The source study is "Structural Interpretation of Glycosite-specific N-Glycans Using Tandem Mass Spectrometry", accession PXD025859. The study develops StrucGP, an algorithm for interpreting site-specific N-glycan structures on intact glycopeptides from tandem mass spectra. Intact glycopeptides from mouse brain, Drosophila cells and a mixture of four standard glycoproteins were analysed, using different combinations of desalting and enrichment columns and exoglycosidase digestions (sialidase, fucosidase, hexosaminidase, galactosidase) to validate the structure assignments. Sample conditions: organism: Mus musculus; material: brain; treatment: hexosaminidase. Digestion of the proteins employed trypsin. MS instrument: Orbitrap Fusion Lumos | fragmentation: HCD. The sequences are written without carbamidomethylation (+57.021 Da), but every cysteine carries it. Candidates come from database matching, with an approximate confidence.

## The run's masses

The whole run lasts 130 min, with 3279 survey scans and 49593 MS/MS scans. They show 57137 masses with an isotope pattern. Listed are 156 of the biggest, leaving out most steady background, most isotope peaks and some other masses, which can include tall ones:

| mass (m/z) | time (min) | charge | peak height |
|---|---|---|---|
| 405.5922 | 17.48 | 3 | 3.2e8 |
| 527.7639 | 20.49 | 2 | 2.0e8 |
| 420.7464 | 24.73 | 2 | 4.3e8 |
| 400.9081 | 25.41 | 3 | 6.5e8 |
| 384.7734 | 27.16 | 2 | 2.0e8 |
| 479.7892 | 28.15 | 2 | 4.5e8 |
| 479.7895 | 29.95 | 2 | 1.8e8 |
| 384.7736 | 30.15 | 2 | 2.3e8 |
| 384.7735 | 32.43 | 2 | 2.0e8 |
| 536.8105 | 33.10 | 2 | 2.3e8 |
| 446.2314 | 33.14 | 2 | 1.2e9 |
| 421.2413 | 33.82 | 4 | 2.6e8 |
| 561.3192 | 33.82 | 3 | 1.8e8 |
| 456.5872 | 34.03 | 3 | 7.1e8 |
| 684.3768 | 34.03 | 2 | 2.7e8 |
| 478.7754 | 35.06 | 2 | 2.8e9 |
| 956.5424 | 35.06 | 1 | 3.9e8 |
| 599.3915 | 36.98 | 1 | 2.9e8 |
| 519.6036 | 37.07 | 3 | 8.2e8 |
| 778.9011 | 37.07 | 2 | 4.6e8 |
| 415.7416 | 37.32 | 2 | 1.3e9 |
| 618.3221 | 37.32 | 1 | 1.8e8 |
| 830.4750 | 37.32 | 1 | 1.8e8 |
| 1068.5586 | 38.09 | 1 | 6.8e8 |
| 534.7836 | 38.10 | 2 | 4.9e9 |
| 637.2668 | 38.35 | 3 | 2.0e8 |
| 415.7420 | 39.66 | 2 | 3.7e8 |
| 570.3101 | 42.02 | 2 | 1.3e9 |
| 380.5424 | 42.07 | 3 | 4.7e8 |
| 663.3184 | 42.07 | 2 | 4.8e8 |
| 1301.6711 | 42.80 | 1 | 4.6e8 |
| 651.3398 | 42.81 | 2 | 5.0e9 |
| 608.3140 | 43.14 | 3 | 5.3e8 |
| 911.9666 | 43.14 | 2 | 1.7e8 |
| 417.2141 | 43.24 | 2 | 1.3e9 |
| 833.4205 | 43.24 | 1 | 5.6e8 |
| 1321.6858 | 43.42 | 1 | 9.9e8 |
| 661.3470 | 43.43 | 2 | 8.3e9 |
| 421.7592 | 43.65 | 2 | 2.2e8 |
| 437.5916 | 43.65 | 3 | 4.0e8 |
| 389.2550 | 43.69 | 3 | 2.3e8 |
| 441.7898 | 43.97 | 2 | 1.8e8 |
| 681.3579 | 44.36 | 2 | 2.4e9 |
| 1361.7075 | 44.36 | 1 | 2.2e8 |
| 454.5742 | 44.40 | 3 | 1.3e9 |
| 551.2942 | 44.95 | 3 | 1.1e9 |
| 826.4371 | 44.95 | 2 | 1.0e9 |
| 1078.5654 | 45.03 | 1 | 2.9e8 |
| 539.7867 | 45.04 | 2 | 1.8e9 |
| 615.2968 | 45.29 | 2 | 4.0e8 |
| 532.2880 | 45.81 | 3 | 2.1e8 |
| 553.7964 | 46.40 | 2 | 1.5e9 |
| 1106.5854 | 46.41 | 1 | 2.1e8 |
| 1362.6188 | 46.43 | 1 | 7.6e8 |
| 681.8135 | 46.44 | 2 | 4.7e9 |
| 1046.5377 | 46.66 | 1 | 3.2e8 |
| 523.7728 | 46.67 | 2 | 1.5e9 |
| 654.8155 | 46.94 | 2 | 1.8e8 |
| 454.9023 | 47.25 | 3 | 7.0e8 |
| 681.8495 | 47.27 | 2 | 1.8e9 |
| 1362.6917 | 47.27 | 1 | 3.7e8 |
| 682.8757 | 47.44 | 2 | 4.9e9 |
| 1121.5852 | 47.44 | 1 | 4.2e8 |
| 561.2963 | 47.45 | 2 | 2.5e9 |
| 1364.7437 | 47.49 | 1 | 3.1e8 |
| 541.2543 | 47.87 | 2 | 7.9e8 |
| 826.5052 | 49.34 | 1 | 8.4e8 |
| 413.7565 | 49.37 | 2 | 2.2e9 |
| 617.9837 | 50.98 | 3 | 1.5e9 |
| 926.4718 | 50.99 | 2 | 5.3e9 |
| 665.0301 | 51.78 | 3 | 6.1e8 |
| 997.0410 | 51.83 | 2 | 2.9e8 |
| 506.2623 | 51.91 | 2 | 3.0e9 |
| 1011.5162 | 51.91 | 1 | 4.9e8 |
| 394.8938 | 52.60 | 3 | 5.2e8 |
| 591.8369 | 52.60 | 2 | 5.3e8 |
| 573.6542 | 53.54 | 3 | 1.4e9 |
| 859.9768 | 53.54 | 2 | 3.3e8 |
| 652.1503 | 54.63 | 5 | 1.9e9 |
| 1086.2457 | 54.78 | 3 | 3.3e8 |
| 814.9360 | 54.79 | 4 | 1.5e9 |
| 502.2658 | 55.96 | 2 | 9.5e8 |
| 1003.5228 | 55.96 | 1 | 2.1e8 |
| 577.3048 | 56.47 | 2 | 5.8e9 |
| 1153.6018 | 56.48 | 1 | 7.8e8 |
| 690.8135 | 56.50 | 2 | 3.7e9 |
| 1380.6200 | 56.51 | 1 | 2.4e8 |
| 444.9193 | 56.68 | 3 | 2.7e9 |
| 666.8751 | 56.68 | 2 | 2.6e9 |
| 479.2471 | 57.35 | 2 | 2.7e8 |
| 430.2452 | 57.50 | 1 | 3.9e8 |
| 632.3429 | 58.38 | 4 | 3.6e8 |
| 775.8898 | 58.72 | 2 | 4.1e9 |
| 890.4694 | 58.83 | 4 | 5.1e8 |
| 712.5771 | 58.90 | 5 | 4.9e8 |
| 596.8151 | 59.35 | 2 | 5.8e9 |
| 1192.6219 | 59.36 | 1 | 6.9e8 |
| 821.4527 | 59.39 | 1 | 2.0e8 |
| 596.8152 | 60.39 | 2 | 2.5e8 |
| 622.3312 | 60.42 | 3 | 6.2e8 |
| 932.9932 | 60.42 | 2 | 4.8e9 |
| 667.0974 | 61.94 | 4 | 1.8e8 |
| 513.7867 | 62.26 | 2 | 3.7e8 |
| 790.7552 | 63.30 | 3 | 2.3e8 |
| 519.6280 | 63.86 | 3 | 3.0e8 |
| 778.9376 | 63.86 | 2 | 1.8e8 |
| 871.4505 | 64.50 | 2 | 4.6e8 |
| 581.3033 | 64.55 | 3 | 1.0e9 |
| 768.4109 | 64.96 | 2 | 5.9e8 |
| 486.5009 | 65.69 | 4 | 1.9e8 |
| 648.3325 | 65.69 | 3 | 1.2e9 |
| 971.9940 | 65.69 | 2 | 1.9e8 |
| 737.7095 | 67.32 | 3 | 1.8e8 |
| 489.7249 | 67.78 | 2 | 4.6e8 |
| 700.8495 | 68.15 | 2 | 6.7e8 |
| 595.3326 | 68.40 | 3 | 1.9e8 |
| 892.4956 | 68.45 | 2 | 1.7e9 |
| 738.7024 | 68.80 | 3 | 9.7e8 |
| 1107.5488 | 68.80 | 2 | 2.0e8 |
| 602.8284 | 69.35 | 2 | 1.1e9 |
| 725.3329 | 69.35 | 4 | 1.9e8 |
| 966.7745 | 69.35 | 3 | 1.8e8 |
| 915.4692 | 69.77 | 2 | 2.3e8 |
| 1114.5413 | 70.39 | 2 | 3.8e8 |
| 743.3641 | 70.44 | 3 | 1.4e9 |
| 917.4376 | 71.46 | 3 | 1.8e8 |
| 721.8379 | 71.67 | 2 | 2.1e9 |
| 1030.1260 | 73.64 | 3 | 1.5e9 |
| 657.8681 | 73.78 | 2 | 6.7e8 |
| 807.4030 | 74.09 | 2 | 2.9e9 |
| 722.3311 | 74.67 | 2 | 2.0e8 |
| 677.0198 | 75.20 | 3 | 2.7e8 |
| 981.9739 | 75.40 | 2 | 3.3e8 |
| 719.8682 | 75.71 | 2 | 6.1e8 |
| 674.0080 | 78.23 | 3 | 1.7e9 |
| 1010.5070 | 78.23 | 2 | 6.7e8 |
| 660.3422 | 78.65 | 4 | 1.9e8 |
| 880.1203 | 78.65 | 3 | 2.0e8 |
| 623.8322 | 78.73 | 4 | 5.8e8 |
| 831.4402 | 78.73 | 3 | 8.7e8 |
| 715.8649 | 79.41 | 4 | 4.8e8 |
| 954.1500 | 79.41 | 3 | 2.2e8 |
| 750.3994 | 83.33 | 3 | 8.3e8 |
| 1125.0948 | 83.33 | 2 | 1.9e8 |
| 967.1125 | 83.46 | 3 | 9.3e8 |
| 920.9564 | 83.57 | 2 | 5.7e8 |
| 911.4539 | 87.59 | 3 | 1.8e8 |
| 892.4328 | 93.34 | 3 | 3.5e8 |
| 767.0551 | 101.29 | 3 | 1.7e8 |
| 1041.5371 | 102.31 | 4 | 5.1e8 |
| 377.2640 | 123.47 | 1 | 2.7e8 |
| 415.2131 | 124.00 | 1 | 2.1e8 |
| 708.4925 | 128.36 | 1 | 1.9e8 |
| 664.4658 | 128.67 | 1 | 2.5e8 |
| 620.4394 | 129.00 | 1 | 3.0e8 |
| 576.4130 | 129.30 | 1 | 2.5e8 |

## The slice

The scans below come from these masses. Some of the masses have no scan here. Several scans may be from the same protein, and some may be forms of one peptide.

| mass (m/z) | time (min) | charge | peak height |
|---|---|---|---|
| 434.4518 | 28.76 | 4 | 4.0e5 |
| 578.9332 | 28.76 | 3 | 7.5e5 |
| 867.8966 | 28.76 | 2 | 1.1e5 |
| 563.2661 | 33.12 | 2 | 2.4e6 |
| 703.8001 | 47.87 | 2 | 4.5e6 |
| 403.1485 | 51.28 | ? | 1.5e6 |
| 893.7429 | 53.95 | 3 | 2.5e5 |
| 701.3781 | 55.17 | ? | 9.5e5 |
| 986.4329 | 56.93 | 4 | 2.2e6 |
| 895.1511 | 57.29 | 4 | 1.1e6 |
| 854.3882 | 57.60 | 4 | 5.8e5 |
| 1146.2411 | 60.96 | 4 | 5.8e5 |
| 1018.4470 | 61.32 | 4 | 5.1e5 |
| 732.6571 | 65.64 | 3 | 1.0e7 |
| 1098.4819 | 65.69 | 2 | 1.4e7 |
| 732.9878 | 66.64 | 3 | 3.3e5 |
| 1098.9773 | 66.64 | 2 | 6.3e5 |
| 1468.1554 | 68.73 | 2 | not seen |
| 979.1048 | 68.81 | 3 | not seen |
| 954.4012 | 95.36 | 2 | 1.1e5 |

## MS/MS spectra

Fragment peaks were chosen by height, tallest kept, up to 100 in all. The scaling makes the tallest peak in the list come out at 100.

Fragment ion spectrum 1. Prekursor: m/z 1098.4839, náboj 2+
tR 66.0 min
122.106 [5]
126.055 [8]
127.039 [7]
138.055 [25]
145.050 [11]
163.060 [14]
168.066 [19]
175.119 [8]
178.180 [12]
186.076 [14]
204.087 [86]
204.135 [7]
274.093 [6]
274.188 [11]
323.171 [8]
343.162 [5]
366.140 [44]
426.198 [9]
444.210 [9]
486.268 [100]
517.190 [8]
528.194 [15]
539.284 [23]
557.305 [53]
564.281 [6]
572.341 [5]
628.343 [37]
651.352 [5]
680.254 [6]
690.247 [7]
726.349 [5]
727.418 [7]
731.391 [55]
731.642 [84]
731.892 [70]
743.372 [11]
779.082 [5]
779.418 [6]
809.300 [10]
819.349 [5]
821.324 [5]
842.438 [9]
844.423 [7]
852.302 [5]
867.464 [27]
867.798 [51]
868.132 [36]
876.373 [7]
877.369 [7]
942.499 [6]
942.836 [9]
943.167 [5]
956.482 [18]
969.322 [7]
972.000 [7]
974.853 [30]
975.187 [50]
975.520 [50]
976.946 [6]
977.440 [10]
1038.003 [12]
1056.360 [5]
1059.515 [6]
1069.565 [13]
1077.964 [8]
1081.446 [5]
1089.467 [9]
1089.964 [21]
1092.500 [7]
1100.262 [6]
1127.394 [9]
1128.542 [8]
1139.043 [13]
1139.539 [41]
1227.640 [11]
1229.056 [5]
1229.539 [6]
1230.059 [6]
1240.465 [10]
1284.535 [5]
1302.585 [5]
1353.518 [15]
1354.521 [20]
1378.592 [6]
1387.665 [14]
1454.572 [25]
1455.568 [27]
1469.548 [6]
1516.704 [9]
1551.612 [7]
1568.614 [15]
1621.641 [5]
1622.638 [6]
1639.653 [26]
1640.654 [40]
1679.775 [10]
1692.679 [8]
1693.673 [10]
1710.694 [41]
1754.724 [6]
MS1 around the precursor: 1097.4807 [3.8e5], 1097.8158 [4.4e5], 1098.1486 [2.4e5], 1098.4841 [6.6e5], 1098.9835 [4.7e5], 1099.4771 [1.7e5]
Match: DQSGEYECSALNDVAAPDVR [almost certain]
Fragment assignments: 175.119 [y1]; 274.188 [y2]; 343.162 [internal LND]; 486.268 [y4]; 517.190 [b5]; 557.305 [y5]; 628.343 [y6]; 680.254 [b6]; 727.418 [y7]; 809.300 [b7]; 842.438 [y8]; 956.482 [y9]; 969.322 [b8]; 976.946 [y18^2]; 977.440 [y18^2 M+1]; 1056.360 [b9]; 1069.565 [y10]; 1089.467 [p-18^2]; 1089.964 [p-17^2]; 1127.394 [b10]; 1227.640 [y12]; 1354.521 [b12]; 1387.665 [y13]; 1469.548 [b13]; 1516.704 [y14]; 1568.614 [b14]; 1621.641 [b15-18]; 1622.638 [b15-17]; 1639.653 [b15]; 1640.654 [b15 M+1]; 1679.775 [y15]; 1692.679 [b16-18]; 1693.673 [b16-17]; 1710.694 [b16]

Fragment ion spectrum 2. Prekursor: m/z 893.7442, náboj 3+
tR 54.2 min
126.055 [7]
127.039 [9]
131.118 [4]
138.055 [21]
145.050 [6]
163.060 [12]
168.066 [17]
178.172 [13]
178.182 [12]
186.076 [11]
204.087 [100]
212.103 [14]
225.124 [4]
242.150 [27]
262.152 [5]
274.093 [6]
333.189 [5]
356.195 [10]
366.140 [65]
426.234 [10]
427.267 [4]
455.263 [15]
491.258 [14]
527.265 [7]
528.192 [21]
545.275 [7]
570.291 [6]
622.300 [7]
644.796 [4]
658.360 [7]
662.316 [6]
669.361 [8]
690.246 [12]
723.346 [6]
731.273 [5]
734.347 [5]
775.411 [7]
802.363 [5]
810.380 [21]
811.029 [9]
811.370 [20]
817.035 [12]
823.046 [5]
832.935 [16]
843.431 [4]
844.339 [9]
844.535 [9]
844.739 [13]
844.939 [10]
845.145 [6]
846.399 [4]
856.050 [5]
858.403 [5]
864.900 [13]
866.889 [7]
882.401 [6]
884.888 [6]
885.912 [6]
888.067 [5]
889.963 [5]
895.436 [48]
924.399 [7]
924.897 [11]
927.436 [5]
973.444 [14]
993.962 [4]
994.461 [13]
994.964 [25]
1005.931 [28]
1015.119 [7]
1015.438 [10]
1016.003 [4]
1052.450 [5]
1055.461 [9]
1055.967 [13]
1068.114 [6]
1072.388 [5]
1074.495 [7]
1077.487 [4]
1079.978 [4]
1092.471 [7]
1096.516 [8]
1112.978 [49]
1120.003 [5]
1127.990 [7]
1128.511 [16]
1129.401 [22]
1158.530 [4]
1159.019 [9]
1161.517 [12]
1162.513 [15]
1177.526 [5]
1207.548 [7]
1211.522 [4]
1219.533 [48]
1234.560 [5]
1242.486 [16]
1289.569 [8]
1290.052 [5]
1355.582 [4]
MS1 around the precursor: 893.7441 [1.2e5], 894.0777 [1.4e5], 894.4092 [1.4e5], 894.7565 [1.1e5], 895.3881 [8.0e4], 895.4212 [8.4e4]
Match: IQNVDVYDEGPYTCSVQTDNHPK [highly likely]
Fragment assignments: 225.124 [b2-17]; 242.150 [b2]; 356.195 [b3]; 427.267 [a4]; 455.263 [b4]; 570.291 [b5]; 669.361 [b6]; 802.363 [y14^2]; 856.050 [y22^3]; 866.889 [y15^2]; 888.067 [p-17^3]; 924.399 [y16^2]; 924.897 [y16^2 M+1]; 1005.931 [y17^2]; 1055.461 [y18^2]; 1055.967 [y18^2 M+1]; 1112.978 [y19^2]; 1162.513 [y20^2]; 1219.533 [y21^2]

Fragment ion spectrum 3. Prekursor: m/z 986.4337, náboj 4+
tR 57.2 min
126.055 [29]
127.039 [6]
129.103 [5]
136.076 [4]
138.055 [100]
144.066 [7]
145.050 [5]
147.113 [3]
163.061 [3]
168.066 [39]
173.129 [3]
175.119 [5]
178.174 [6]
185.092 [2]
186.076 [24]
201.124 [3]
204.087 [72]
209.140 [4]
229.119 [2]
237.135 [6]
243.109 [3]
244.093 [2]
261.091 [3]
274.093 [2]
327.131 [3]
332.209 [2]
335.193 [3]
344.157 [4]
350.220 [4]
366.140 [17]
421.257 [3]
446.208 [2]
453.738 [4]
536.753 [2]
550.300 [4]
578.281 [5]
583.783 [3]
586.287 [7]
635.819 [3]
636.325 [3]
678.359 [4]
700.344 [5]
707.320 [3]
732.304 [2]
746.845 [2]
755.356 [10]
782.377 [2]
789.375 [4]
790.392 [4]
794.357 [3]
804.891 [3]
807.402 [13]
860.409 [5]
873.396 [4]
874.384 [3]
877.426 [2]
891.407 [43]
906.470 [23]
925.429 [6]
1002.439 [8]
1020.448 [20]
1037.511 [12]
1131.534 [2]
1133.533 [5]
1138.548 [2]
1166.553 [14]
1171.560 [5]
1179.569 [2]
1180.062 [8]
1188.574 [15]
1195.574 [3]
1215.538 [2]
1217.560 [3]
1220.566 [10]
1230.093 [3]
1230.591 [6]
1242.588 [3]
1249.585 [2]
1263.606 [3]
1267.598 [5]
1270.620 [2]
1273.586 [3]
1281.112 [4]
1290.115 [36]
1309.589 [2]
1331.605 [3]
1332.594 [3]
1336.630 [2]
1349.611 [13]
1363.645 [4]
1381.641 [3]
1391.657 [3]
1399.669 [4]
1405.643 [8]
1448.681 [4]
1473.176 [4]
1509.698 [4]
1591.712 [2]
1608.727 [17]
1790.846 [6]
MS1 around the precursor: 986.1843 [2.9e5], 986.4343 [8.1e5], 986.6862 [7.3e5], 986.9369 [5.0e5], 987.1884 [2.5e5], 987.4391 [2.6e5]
Match: HNFRPGTDFVVEYIDSN[Glycan:HexNAc3Hex5Fuc1]HTK picked at isotope +1 [highly likely]
Fragment assignments: 129.103 [y1-18]; 136.076 [Y immonium]; 138.055 [oxonium HexNAc fragment]; 144.066 [oxonium HexNAc fragment]; 147.113 [y1]; 168.066 [oxonium HexNAc-2H2O]; 186.076 [oxonium HexNAc-H2O]; 201.124 [internal VE-28]; 204.087 [oxonium HexNAc]; 229.119 [internal VE]; 366.140 [oxonium HexHexNAc]; 536.753 [b9^2]; 586.287 [y5]; 635.819 [b11^2]; 636.325 [b11^2 M+1]; 700.344 [b12^2]; 860.409 [Y1^3]; 925.429 [b8]; 1171.560 [b10]; 1188.574 [y10-17]; 1270.620 [b11]; 1290.115 [Y1^2]; 1381.641 [b12-18]; 1391.657 [Y2^2]; 1399.669 [b12]; 1790.846 [b15]

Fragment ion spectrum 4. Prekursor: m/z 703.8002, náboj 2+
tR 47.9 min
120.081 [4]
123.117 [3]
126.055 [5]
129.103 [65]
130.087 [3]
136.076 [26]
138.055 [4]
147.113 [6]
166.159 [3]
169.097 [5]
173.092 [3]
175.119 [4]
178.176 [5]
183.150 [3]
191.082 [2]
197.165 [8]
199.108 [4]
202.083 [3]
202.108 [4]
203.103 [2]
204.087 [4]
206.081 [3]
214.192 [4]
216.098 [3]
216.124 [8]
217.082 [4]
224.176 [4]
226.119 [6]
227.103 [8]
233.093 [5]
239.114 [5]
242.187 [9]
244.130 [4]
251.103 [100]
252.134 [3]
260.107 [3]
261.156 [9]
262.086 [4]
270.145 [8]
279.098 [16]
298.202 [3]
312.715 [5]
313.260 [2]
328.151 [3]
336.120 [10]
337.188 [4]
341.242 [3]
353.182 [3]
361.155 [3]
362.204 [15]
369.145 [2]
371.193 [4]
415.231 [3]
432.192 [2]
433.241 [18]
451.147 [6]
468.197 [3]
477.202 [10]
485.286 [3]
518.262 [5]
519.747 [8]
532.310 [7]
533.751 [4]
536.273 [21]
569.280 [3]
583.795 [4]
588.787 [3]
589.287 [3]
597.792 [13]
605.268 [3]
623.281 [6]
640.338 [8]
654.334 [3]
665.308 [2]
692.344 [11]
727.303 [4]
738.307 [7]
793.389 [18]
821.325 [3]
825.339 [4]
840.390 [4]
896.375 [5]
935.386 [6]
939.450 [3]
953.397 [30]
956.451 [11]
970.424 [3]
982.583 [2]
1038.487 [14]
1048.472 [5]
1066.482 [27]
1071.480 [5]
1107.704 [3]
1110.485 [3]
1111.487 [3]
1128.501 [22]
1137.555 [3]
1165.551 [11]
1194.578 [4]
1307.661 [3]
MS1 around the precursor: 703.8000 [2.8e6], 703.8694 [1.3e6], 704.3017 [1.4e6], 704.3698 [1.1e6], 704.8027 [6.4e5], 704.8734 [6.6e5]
Match: DYGN[Deamidated]YTCVATNK [almost certain]
Fragment assignments: 129.103 [y1-18]; 130.087 [y1-17]; 136.076 [Y immonium]; 147.113 [y1]; 244.130 [y2-17]; 251.103 [a2]; 261.156 [y2]; 279.098 [b2]; 336.120 [b3]; 361.155 [internal TCV]; 362.204 [y3]; 415.231 [y4-18]; 432.192 [internal TCVA]; 433.241 [y4]; 451.147 [b4]; 532.310 [y5]; 692.344 [y6]; 793.389 [y7]; 956.451 [y8]; 1071.480 [y9]; 1110.485 [y10-18]; 1111.487 [y10-18 M+1]; 1128.501 [y10]

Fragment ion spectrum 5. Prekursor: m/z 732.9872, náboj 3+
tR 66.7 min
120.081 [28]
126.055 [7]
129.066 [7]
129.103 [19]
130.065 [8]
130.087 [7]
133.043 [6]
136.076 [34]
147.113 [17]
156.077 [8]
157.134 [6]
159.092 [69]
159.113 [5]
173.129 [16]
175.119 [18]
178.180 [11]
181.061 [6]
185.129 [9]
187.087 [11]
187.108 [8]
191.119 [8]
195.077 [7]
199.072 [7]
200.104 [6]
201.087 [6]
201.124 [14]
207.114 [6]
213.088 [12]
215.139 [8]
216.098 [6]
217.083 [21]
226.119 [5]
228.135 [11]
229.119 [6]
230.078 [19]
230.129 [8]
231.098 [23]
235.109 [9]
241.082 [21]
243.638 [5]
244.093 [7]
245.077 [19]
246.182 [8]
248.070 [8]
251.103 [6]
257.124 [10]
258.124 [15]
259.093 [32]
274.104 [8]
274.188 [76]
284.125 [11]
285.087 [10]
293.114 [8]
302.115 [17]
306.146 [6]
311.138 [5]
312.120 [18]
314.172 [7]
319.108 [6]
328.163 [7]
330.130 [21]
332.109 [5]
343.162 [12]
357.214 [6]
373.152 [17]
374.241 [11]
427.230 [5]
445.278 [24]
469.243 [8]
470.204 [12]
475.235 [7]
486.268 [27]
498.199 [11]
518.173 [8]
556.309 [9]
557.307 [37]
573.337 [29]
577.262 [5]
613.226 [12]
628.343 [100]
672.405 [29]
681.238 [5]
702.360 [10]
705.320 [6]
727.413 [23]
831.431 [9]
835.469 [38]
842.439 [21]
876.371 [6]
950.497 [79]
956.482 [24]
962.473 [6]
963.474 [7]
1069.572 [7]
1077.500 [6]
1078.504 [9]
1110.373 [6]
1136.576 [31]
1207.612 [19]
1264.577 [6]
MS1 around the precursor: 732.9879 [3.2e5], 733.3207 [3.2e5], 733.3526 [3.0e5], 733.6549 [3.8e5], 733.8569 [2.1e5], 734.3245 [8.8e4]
Relative to scan 1, the neutral mass is about 0.99 Da heavier. Recurring here: scan 1's y2, y4, y5, y6, y7, y8, y9 and y10. Shifted by that mass: scan 1's b5 to 518.173, b6 to 681.238.
Match: DQ[Deamidated]SGEYECSALNDVAAPDVR [highly likely]
Fragment assignments: 133.043 [C(cam) immonium]; 136.076 [Y immonium]; 175.119 [y1]; 217.083 [a2]; 243.638 [y4^2]; 245.077 [b2]; 274.104 [internal Q[Deamidated]SG]; 274.188 [y2]; 284.125 [internal APD]; 319.108 [internal CSA]; 332.109 [b3]; 343.162 [internal LND]; 469.243 [y4-17]; 486.268 [y4]; 518.173 [b5]; 557.307 [y5]; 628.343 [y6]; 681.238 [b6]; 727.413 [y7]; 842.439 [y8]; 956.482 [y9]; 1069.572 [y10]; 1110.373 [b10-18]

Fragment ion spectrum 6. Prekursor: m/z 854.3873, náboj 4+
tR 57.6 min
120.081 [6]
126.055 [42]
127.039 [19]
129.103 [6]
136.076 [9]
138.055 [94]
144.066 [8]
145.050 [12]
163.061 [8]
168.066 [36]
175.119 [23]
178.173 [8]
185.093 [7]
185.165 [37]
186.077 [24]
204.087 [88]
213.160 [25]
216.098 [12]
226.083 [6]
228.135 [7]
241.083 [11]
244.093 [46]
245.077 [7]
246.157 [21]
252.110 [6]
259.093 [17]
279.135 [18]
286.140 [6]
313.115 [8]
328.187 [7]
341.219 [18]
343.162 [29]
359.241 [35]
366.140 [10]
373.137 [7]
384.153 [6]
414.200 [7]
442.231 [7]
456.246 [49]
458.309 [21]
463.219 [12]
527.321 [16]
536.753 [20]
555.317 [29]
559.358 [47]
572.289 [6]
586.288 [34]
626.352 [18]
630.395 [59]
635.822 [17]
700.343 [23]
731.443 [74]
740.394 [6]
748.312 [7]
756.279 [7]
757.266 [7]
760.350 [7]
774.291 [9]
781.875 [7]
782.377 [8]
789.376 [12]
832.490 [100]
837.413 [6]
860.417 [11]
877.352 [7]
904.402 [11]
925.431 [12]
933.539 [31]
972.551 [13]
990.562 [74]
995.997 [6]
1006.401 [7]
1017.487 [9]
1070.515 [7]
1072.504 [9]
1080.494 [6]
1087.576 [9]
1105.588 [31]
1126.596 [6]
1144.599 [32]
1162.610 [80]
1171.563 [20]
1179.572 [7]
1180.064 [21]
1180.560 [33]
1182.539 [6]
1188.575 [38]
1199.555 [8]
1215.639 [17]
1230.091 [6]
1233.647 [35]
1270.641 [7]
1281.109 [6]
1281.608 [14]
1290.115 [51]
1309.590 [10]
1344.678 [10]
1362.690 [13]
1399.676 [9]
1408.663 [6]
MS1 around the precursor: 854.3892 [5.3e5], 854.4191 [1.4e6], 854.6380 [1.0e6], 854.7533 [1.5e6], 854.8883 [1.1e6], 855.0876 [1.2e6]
Match: no reliable match

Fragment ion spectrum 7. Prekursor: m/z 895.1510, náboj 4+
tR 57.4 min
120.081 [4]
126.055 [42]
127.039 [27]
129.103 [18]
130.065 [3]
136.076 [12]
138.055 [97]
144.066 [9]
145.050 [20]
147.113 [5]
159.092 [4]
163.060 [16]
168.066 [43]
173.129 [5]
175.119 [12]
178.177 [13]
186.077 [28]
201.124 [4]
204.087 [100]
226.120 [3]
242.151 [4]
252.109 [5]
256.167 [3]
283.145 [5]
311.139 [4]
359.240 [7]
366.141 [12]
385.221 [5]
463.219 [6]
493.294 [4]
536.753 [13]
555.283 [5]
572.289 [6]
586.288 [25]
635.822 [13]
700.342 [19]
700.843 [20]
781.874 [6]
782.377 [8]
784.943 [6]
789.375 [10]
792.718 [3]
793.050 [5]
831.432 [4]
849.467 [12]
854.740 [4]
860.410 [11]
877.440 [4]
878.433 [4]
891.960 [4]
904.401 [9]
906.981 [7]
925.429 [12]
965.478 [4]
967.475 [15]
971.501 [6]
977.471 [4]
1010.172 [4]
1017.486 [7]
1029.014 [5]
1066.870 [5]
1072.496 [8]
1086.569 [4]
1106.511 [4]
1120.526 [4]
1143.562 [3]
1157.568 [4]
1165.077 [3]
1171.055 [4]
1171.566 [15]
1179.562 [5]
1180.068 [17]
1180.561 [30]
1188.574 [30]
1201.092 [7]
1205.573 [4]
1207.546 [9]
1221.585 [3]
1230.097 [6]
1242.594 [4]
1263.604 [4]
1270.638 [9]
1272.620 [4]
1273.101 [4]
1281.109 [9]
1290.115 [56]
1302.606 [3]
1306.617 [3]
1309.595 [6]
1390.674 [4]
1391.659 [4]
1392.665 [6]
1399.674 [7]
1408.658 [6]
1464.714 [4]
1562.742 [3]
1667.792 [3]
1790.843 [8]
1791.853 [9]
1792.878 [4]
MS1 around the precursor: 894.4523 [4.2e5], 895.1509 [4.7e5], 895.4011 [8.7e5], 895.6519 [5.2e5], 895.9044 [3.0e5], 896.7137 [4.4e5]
Match: HNFRPGTDFVVEYIDSNHTK, glycosylated (about 1200 Da of glycan, composition uncertain), taking the precursor as the M+1 isotope peak [highly likely]
Fragment assignments: 120.081 [F immonium]; 129.103 [y1-18]; 136.076 [Y immonium]; 138.055 [oxonium HexNAc fragment]; 144.066 [oxonium HexNAc fragment]; 147.113 [y1]; 168.066 [oxonium HexNAc-2H2O]; 186.077 [oxonium HexNAc-H2O]; 204.087 [oxonium HexNAc]; 252.109 [b2]; 366.141 [oxonium HexHexNAc]; 385.221 [y3]; 463.219 [b8^2]; 536.753 [b9^2]; 555.283 [b4]; 635.822 [b11^2]; 700.342 [b12^2]; 700.843 [b12^2 M+1]; 781.874 [b13^2]; 782.377 [b13^2 M+1]; 792.718 [Y0^3]; 793.050 [Y0^3 M+1]; 860.410 [Y1^3]; 925.429 [b8]; 977.471 [y8]; 1072.496 [b9]; 1106.511 [y9]; 1171.566 [b10]; 1205.573 [y10]; 1270.638 [b11]; 1290.115 [Y1^2]; 1391.659 [Y2^2]; 1399.674 [b12]; 1562.742 [b13]; 1667.792 [y14]; 1790.843 [b15]; 1791.853 [b15 M+1]

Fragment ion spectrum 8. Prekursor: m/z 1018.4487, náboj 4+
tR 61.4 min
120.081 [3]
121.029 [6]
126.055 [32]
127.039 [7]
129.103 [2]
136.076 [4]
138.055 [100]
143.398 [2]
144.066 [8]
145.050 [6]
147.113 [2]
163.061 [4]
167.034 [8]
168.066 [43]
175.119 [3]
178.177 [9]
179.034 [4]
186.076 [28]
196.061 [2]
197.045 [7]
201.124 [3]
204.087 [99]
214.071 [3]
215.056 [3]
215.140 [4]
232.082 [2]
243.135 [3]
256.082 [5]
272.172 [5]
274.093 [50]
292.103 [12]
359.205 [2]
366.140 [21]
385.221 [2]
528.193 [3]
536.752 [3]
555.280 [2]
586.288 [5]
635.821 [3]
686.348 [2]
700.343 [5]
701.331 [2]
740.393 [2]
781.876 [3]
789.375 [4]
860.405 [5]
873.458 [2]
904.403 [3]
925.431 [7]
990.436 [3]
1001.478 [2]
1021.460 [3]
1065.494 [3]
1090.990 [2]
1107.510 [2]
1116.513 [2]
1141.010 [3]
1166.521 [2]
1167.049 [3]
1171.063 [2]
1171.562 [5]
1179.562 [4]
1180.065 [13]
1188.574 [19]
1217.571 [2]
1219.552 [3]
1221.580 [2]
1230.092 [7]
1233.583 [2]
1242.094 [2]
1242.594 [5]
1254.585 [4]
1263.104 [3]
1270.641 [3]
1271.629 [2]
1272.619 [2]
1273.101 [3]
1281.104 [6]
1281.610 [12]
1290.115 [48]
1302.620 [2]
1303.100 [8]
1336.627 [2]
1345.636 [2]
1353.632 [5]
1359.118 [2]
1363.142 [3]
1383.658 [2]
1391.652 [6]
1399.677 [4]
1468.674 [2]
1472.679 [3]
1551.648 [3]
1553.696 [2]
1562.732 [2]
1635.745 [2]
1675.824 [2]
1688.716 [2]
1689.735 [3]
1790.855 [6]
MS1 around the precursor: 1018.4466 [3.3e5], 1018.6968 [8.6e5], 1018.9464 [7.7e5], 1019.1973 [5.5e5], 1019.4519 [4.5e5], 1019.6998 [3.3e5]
Match: HNFRPGTDFVVEYIDSNHTK with an N-glycan of about 1695 Da, composition not settled [highly likely]
Fragment assignments: 120.081 [F immonium]; 129.103 [y1-18]; 136.076 [Y immonium]; 138.055 [oxonium HexNAc fragment]; 144.066 [oxonium HexNAc fragment]; 147.113 [y1]; 168.066 [oxonium HexNAc-2H2O]; 186.076 [oxonium HexNAc-H2O]; 204.087 [oxonium HexNAc]; 274.093 [oxonium NeuAc-H2O]; 292.103 [oxonium NeuAc]; 366.140 [oxonium HexHexNAc]; 385.221 [y3]; 528.193 [oxonium Hex2HexNAc]; 536.752 [b9^2]; 555.280 [b4]; 635.821 [b11^2]; 700.343 [b12^2]; 701.331 [y6]; 781.876 [b13^2]; 860.405 [Y1^3]; 925.431 [b8]; 1171.562 [b10]; 1270.641 [b11]; 1290.115 [Y1^2]; 1363.142 [Y1+Fuc^2]; 1391.652 [Y2^2]; 1399.677 [b12]; 1472.679 [Y3^2]; 1553.696 [Y4^2]; 1562.732 [b13]; 1675.824 [b14]; 1790.855 [b15]

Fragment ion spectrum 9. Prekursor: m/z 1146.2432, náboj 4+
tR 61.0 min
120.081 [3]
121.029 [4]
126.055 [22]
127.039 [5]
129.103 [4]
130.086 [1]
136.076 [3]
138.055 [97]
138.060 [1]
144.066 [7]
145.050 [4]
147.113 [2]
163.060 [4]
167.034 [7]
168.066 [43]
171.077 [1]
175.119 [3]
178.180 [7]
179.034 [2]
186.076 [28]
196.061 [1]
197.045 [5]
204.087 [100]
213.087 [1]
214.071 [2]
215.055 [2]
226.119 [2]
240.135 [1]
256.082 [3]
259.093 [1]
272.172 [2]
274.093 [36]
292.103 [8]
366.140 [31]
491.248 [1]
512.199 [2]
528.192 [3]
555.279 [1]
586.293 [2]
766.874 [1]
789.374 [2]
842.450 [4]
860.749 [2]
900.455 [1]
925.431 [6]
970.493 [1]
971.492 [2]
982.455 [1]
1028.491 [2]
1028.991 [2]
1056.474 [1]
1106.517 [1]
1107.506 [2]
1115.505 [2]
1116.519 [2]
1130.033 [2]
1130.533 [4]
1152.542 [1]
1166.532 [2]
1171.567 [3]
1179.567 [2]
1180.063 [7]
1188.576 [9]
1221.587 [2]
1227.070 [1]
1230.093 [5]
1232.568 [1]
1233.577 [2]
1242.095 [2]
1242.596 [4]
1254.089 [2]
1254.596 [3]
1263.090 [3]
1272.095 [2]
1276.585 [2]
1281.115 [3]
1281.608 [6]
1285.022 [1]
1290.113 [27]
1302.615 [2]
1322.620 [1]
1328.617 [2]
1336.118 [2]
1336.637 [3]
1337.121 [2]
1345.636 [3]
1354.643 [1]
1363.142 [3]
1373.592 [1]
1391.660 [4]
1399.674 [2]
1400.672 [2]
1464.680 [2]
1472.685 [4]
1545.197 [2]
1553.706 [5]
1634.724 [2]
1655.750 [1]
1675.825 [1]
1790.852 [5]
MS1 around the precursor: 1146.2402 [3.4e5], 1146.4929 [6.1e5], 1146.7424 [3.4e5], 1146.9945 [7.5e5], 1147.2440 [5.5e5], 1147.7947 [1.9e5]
Match: HNFRPGTDFVVEYIDSNHTK, glycosylated (about 2206 Da of glycan, composition uncertain) [highly likely]
Fragment assignments: 120.081 [F immonium]; 129.103 [y1-18]; 130.086 [y1-17]; 136.076 [Y immonium]; 138.055 [oxonium HexNAc fragment]; 144.066 [oxonium HexNAc fragment]; 147.113 [y1]; 168.066 [oxonium HexNAc-2H2O]; 186.076 [oxonium HexNAc-H2O]; 204.087 [oxonium HexNAc]; 274.093 [oxonium NeuAc-H2O]; 292.103 [oxonium NeuAc]; 366.140 [oxonium HexHexNAc]; 491.248 [internal VVEY]; 512.199 [oxonium HexHexNAcFuc]; 528.192 [oxonium Hex2HexNAc]; 555.279 [b4]; 586.293 [y5]; 925.431 [b8]; 1056.474 [b18-17^2]; 1106.517 [y9]; 1171.567 [b10]; 1290.113 [Y1^2]; 1363.142 [Y1+Fuc^2]; 1391.660 [Y2^2]; 1399.674 [b12]; 1400.672 [b12 M+1]; 1464.680 [Y2+Fuc^2]; 1472.685 [Y3^2]; 1553.706 [Y4^2]; 1634.724 [Y5^2]; 1675.825 [b14]; 1790.852 [b15]

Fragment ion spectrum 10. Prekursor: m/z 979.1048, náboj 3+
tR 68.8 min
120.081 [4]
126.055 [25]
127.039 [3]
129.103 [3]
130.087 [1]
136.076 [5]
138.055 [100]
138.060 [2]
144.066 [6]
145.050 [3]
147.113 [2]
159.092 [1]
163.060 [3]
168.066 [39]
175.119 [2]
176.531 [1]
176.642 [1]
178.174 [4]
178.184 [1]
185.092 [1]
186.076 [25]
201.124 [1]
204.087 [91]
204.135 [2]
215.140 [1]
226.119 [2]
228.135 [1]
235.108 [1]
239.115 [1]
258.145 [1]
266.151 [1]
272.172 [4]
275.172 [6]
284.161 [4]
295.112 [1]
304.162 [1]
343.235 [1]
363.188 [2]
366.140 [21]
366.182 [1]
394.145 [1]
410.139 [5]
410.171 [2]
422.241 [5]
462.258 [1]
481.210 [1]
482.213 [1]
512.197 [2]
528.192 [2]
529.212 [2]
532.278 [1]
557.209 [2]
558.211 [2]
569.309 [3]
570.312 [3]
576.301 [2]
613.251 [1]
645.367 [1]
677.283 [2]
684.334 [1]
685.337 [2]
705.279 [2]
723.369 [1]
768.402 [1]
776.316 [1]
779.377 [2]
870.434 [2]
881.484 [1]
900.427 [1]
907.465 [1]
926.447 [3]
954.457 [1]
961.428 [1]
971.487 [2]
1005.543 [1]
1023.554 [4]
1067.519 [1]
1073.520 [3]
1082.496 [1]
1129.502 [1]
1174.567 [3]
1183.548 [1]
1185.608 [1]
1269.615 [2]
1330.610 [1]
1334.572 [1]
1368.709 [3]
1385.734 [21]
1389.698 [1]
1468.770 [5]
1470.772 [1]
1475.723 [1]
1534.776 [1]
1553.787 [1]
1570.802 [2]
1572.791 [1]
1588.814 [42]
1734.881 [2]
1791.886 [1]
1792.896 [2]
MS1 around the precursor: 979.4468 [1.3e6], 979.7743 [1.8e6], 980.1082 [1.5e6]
Match: LSTLTFFNVSEK carrying about 1550 Da of N-glycan of unsettled composition [highly likely]
Fragment assignments: 120.081 [F immonium]; 129.103 [y1-18]; 130.087 [y1-17]; 138.055 [oxonium HexNAc fragment]; 144.066 [oxonium HexNAc fragment]; 147.113 [y1]; 168.066 [oxonium HexNAc-2H2O]; 186.076 [oxonium HexNAc-H2O]; 201.124 [b2]; 204.087 [oxonium HexNAc]; 215.140 [internal TL]; 258.145 [y2-18]; 284.161 [b3-18]; 363.188 [y3]; 366.140 [oxonium HexHexNAc]; 462.258 [y4]; 512.197 [oxonium HexHexNAcFuc]; 528.192 [oxonium Hex2HexNAc]; 576.301 [y5]; 645.367 [b6-18]; 723.369 [y6]; 870.434 [y7]; 907.465 [b8-17]; 954.457 [y8-17]; 971.487 [y8]; 1005.543 [b9-18]; 1023.554 [b9]; 1185.608 [y10]; 1385.734 [Y0]; 1588.814 [Y1]; 1734.881 [Y1+Fuc]; 1791.886 [Y2]; 1792.896 [Y2 M+1]

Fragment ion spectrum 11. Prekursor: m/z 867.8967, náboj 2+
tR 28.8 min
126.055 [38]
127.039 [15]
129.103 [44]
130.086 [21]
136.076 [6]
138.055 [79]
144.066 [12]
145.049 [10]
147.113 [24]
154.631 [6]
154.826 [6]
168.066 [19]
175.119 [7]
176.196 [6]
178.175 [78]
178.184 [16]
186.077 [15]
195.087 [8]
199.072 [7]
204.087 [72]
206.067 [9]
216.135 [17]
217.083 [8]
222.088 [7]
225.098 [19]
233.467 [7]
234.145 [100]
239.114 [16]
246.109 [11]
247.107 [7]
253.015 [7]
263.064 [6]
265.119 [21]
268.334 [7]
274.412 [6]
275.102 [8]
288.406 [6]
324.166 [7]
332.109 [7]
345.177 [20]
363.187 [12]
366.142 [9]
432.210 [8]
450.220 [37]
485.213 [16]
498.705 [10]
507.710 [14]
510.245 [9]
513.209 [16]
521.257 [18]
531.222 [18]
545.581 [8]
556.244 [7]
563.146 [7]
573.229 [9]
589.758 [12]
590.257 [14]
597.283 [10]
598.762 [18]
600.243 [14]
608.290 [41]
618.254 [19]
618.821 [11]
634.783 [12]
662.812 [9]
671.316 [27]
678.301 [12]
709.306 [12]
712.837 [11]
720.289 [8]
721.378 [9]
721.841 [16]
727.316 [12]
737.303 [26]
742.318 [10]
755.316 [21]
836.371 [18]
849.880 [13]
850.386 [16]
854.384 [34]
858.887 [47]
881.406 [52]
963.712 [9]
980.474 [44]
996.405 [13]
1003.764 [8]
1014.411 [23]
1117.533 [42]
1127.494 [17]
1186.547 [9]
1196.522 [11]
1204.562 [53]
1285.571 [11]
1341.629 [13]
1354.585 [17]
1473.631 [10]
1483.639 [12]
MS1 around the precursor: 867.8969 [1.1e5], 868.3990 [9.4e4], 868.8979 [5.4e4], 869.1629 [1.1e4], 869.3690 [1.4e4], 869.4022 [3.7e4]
Match: EYTHSHVCISASESK [almost certain]
Fragment assignments: 129.103 [y1-18]; 130.086 [y1-17]; 136.076 [Y immonium]; 147.113 [y1]; 199.072 [internal SE-18]; 216.135 [y2-18]; 217.083 [internal SE]; 225.098 [internal HS]; 234.145 [y2]; 239.114 [internal TH]; 246.109 [internal SAS]; 265.119 [a2]; 275.102 [b2-18]; 324.166 [internal SHV]; 345.177 [y3-18]; 363.187 [y3]; 432.210 [y4-18]; 450.220 [y4]; 498.705 [b8-18^2]; 507.710 [b8^2]; 513.209 [b4-18]; 521.257 [y5]; 531.222 [b4]; 590.257 [a5]; 598.762 [b10-18^2]; 600.243 [b5-18]; 608.290 [y6]; 618.254 [b5]; 671.316 [y12^2]; 712.837 [y13-18^2]; 721.378 [y7]; 721.841 [y13^2]; 727.316 [a6]; 737.303 [b6-18]; 742.318 [b13-18^2]; 755.316 [b6]; 836.371 [b7-18]; 854.384 [b7]; 858.887 [p-18^2]; 881.406 [y8]; 980.474 [y9]; 996.405 [b8-18]; 1014.411 [b8]; 1117.533 [y10]; 1127.494 [b9]; 1186.547 [y11-18]; 1196.522 [b10-18]; 1204.562 [y11]; 1285.571 [b11]; 1341.629 [y12]; 1354.585 [b12-18]; 1483.639 [b13-18]

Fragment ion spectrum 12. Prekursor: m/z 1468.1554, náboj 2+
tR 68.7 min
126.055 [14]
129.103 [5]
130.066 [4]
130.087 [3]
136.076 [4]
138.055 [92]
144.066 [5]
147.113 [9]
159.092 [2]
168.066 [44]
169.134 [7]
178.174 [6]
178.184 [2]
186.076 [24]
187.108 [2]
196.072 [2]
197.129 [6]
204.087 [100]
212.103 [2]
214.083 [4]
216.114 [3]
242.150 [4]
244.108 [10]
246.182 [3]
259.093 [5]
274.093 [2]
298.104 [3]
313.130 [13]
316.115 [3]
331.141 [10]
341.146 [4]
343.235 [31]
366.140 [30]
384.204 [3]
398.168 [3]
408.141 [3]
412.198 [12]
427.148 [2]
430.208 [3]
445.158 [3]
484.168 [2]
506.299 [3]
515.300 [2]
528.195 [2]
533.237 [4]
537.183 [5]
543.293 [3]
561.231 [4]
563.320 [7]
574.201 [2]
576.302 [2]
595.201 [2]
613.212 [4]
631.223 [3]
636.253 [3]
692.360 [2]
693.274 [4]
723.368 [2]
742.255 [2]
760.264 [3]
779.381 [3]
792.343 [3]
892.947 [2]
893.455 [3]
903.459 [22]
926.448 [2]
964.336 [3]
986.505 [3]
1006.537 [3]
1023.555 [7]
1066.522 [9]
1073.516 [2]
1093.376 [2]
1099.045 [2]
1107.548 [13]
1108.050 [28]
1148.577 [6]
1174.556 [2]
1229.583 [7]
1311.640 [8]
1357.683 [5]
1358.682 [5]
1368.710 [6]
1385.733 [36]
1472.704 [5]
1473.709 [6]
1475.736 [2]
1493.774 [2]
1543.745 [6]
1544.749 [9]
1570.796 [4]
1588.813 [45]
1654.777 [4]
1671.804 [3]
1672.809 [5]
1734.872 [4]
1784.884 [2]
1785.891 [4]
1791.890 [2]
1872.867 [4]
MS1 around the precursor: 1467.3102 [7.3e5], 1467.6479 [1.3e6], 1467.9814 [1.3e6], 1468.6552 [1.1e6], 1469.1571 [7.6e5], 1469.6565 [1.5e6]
Match: LSTLTFFNVSEK carrying about 1550 Da of N-glycan of unsettled composition [highly likely]
Fragment assignments: 129.103 [y1-18]; 130.087 [y1-17]; 138.055 [oxonium HexNAc fragment]; 144.066 [oxonium HexNAc fragment]; 147.113 [y1]; 168.066 [oxonium HexNAc-2H2O]; 186.076 [oxonium HexNAc-H2O]; 187.108 [internal VS]; 204.087 [oxonium HexNAc]; 366.140 [oxonium HexHexNAc]; 528.195 [oxonium Hex2HexNAc]; 576.302 [y5]; 723.368 [y6]; 1006.537 [b9-17]; 1023.555 [b9]; 1385.733 [Y0]; 1588.813 [Y1]; 1734.872 [Y1+Fuc]; 1791.890 [Y2]

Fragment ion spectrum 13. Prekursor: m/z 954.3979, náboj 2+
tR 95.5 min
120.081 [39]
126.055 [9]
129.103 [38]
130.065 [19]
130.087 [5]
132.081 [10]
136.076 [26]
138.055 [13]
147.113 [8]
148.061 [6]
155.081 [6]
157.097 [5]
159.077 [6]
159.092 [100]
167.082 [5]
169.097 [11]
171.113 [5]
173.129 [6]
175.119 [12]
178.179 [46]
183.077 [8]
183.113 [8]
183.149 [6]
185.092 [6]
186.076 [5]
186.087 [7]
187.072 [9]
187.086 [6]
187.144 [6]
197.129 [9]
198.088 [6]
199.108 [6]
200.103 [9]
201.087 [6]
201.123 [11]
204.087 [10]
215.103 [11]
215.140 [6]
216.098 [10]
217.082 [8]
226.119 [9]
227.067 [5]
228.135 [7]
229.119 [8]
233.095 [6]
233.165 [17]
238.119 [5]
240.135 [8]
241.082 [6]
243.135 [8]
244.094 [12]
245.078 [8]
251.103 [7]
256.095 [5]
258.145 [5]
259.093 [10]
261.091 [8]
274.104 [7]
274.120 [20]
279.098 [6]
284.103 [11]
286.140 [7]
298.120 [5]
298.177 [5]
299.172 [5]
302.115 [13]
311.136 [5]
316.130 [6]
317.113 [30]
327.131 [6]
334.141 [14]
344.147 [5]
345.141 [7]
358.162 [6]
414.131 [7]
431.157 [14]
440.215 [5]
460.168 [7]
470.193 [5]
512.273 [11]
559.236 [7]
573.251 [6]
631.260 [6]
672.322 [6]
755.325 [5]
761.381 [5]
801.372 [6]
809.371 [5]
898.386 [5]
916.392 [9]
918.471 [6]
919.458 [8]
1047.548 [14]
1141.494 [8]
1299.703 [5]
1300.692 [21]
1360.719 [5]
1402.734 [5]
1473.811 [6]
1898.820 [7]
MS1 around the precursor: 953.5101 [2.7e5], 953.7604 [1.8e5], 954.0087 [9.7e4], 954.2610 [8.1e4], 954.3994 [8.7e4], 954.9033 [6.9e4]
Match: VDASGELEDVEWEDWE [almost certain]
Fragment assignments: 148.061 [y1]; 159.092 [W immonium]; 215.103 [b2]; 258.145 [a3]; 286.140 [b3]; 316.130 [y2-18]; 334.141 [y2]; 431.157 [y3-18]; 559.236 [b6]; 672.322 [b7]; 801.372 [b8]; 898.386 [b9-18]; 916.392 [b9]

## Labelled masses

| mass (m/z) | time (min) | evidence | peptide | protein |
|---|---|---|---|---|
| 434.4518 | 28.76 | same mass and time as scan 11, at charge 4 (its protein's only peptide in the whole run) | EYTHSHVCISASESK | Kif1a (rests on one peptide) |
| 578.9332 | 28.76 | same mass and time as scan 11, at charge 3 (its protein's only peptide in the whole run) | EYTHSHVCISASESK | Kif1a (rests on one peptide) |
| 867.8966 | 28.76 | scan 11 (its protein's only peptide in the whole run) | EYTHSHVCISASESK | Kif1a (rests on one peptide) |
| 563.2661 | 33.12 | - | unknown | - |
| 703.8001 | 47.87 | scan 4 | DYGN[Deamidated]YTCVATNK | OPCML |
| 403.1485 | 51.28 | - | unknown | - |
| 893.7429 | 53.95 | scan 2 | IQNVDVYDEGPYTCSVQTDNHPK | OPCML (or a close relative) |
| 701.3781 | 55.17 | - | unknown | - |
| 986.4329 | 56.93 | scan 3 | HNFRPGTDFVVEYIDSN[Glycan:HexNAc3Hex5Fuc1]HTK picked at isotope +1 | Nfasc |
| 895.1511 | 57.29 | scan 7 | HNFRPGTDFVVEYIDSNHTK with an N-glycan of about 1200 Da, composition not settled, taking the precursor as the M+1 isotope peak | Nfasc |
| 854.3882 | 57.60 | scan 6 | unknown | - |
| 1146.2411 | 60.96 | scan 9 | HNFRPGTDFVVEYIDSNHTK carrying about 2206 Da of N-glycan of unsettled composition | Nfasc |
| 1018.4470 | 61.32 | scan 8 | HNFRPGTDFVVEYIDSNHTK, glycosylated (about 1695 Da of glycan, composition uncertain) | Nfasc |
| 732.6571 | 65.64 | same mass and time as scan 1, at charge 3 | DQSGEYECSALNDVAAPDVR | OPCML |
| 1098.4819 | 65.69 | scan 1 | DQSGEYECSALNDVAAPDVR | OPCML |
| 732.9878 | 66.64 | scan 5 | DQ[Deamidated]SGEYECSALNDVAAPDVR | OPCML |
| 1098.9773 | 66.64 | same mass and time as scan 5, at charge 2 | DQ[Deamidated]SGEYECSALNDVAAPDVR | OPCML |
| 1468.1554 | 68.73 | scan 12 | LSTLTFFNVSEK plus an N-glycan near 1550 Da; its composition is open | OPCML |
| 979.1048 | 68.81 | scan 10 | LSTLTFFNVSEK plus an N-glycan near 1550 Da; its composition is open | OPCML |
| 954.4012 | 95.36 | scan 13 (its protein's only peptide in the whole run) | VDASGELEDVEWEDWE | Bsdc1 (rests on one peptide) |

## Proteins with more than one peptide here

- Scans 1, 2, 4, 5, 10 and 12: 4 peptides of Opioid-binding protein/cell adhesion molecule (OPCML, P11834, Bos taurus). These scans cover residues 102-124, 195-214 and 278-301 of its 345 residues. 1 of the peptides could also come from a close relative.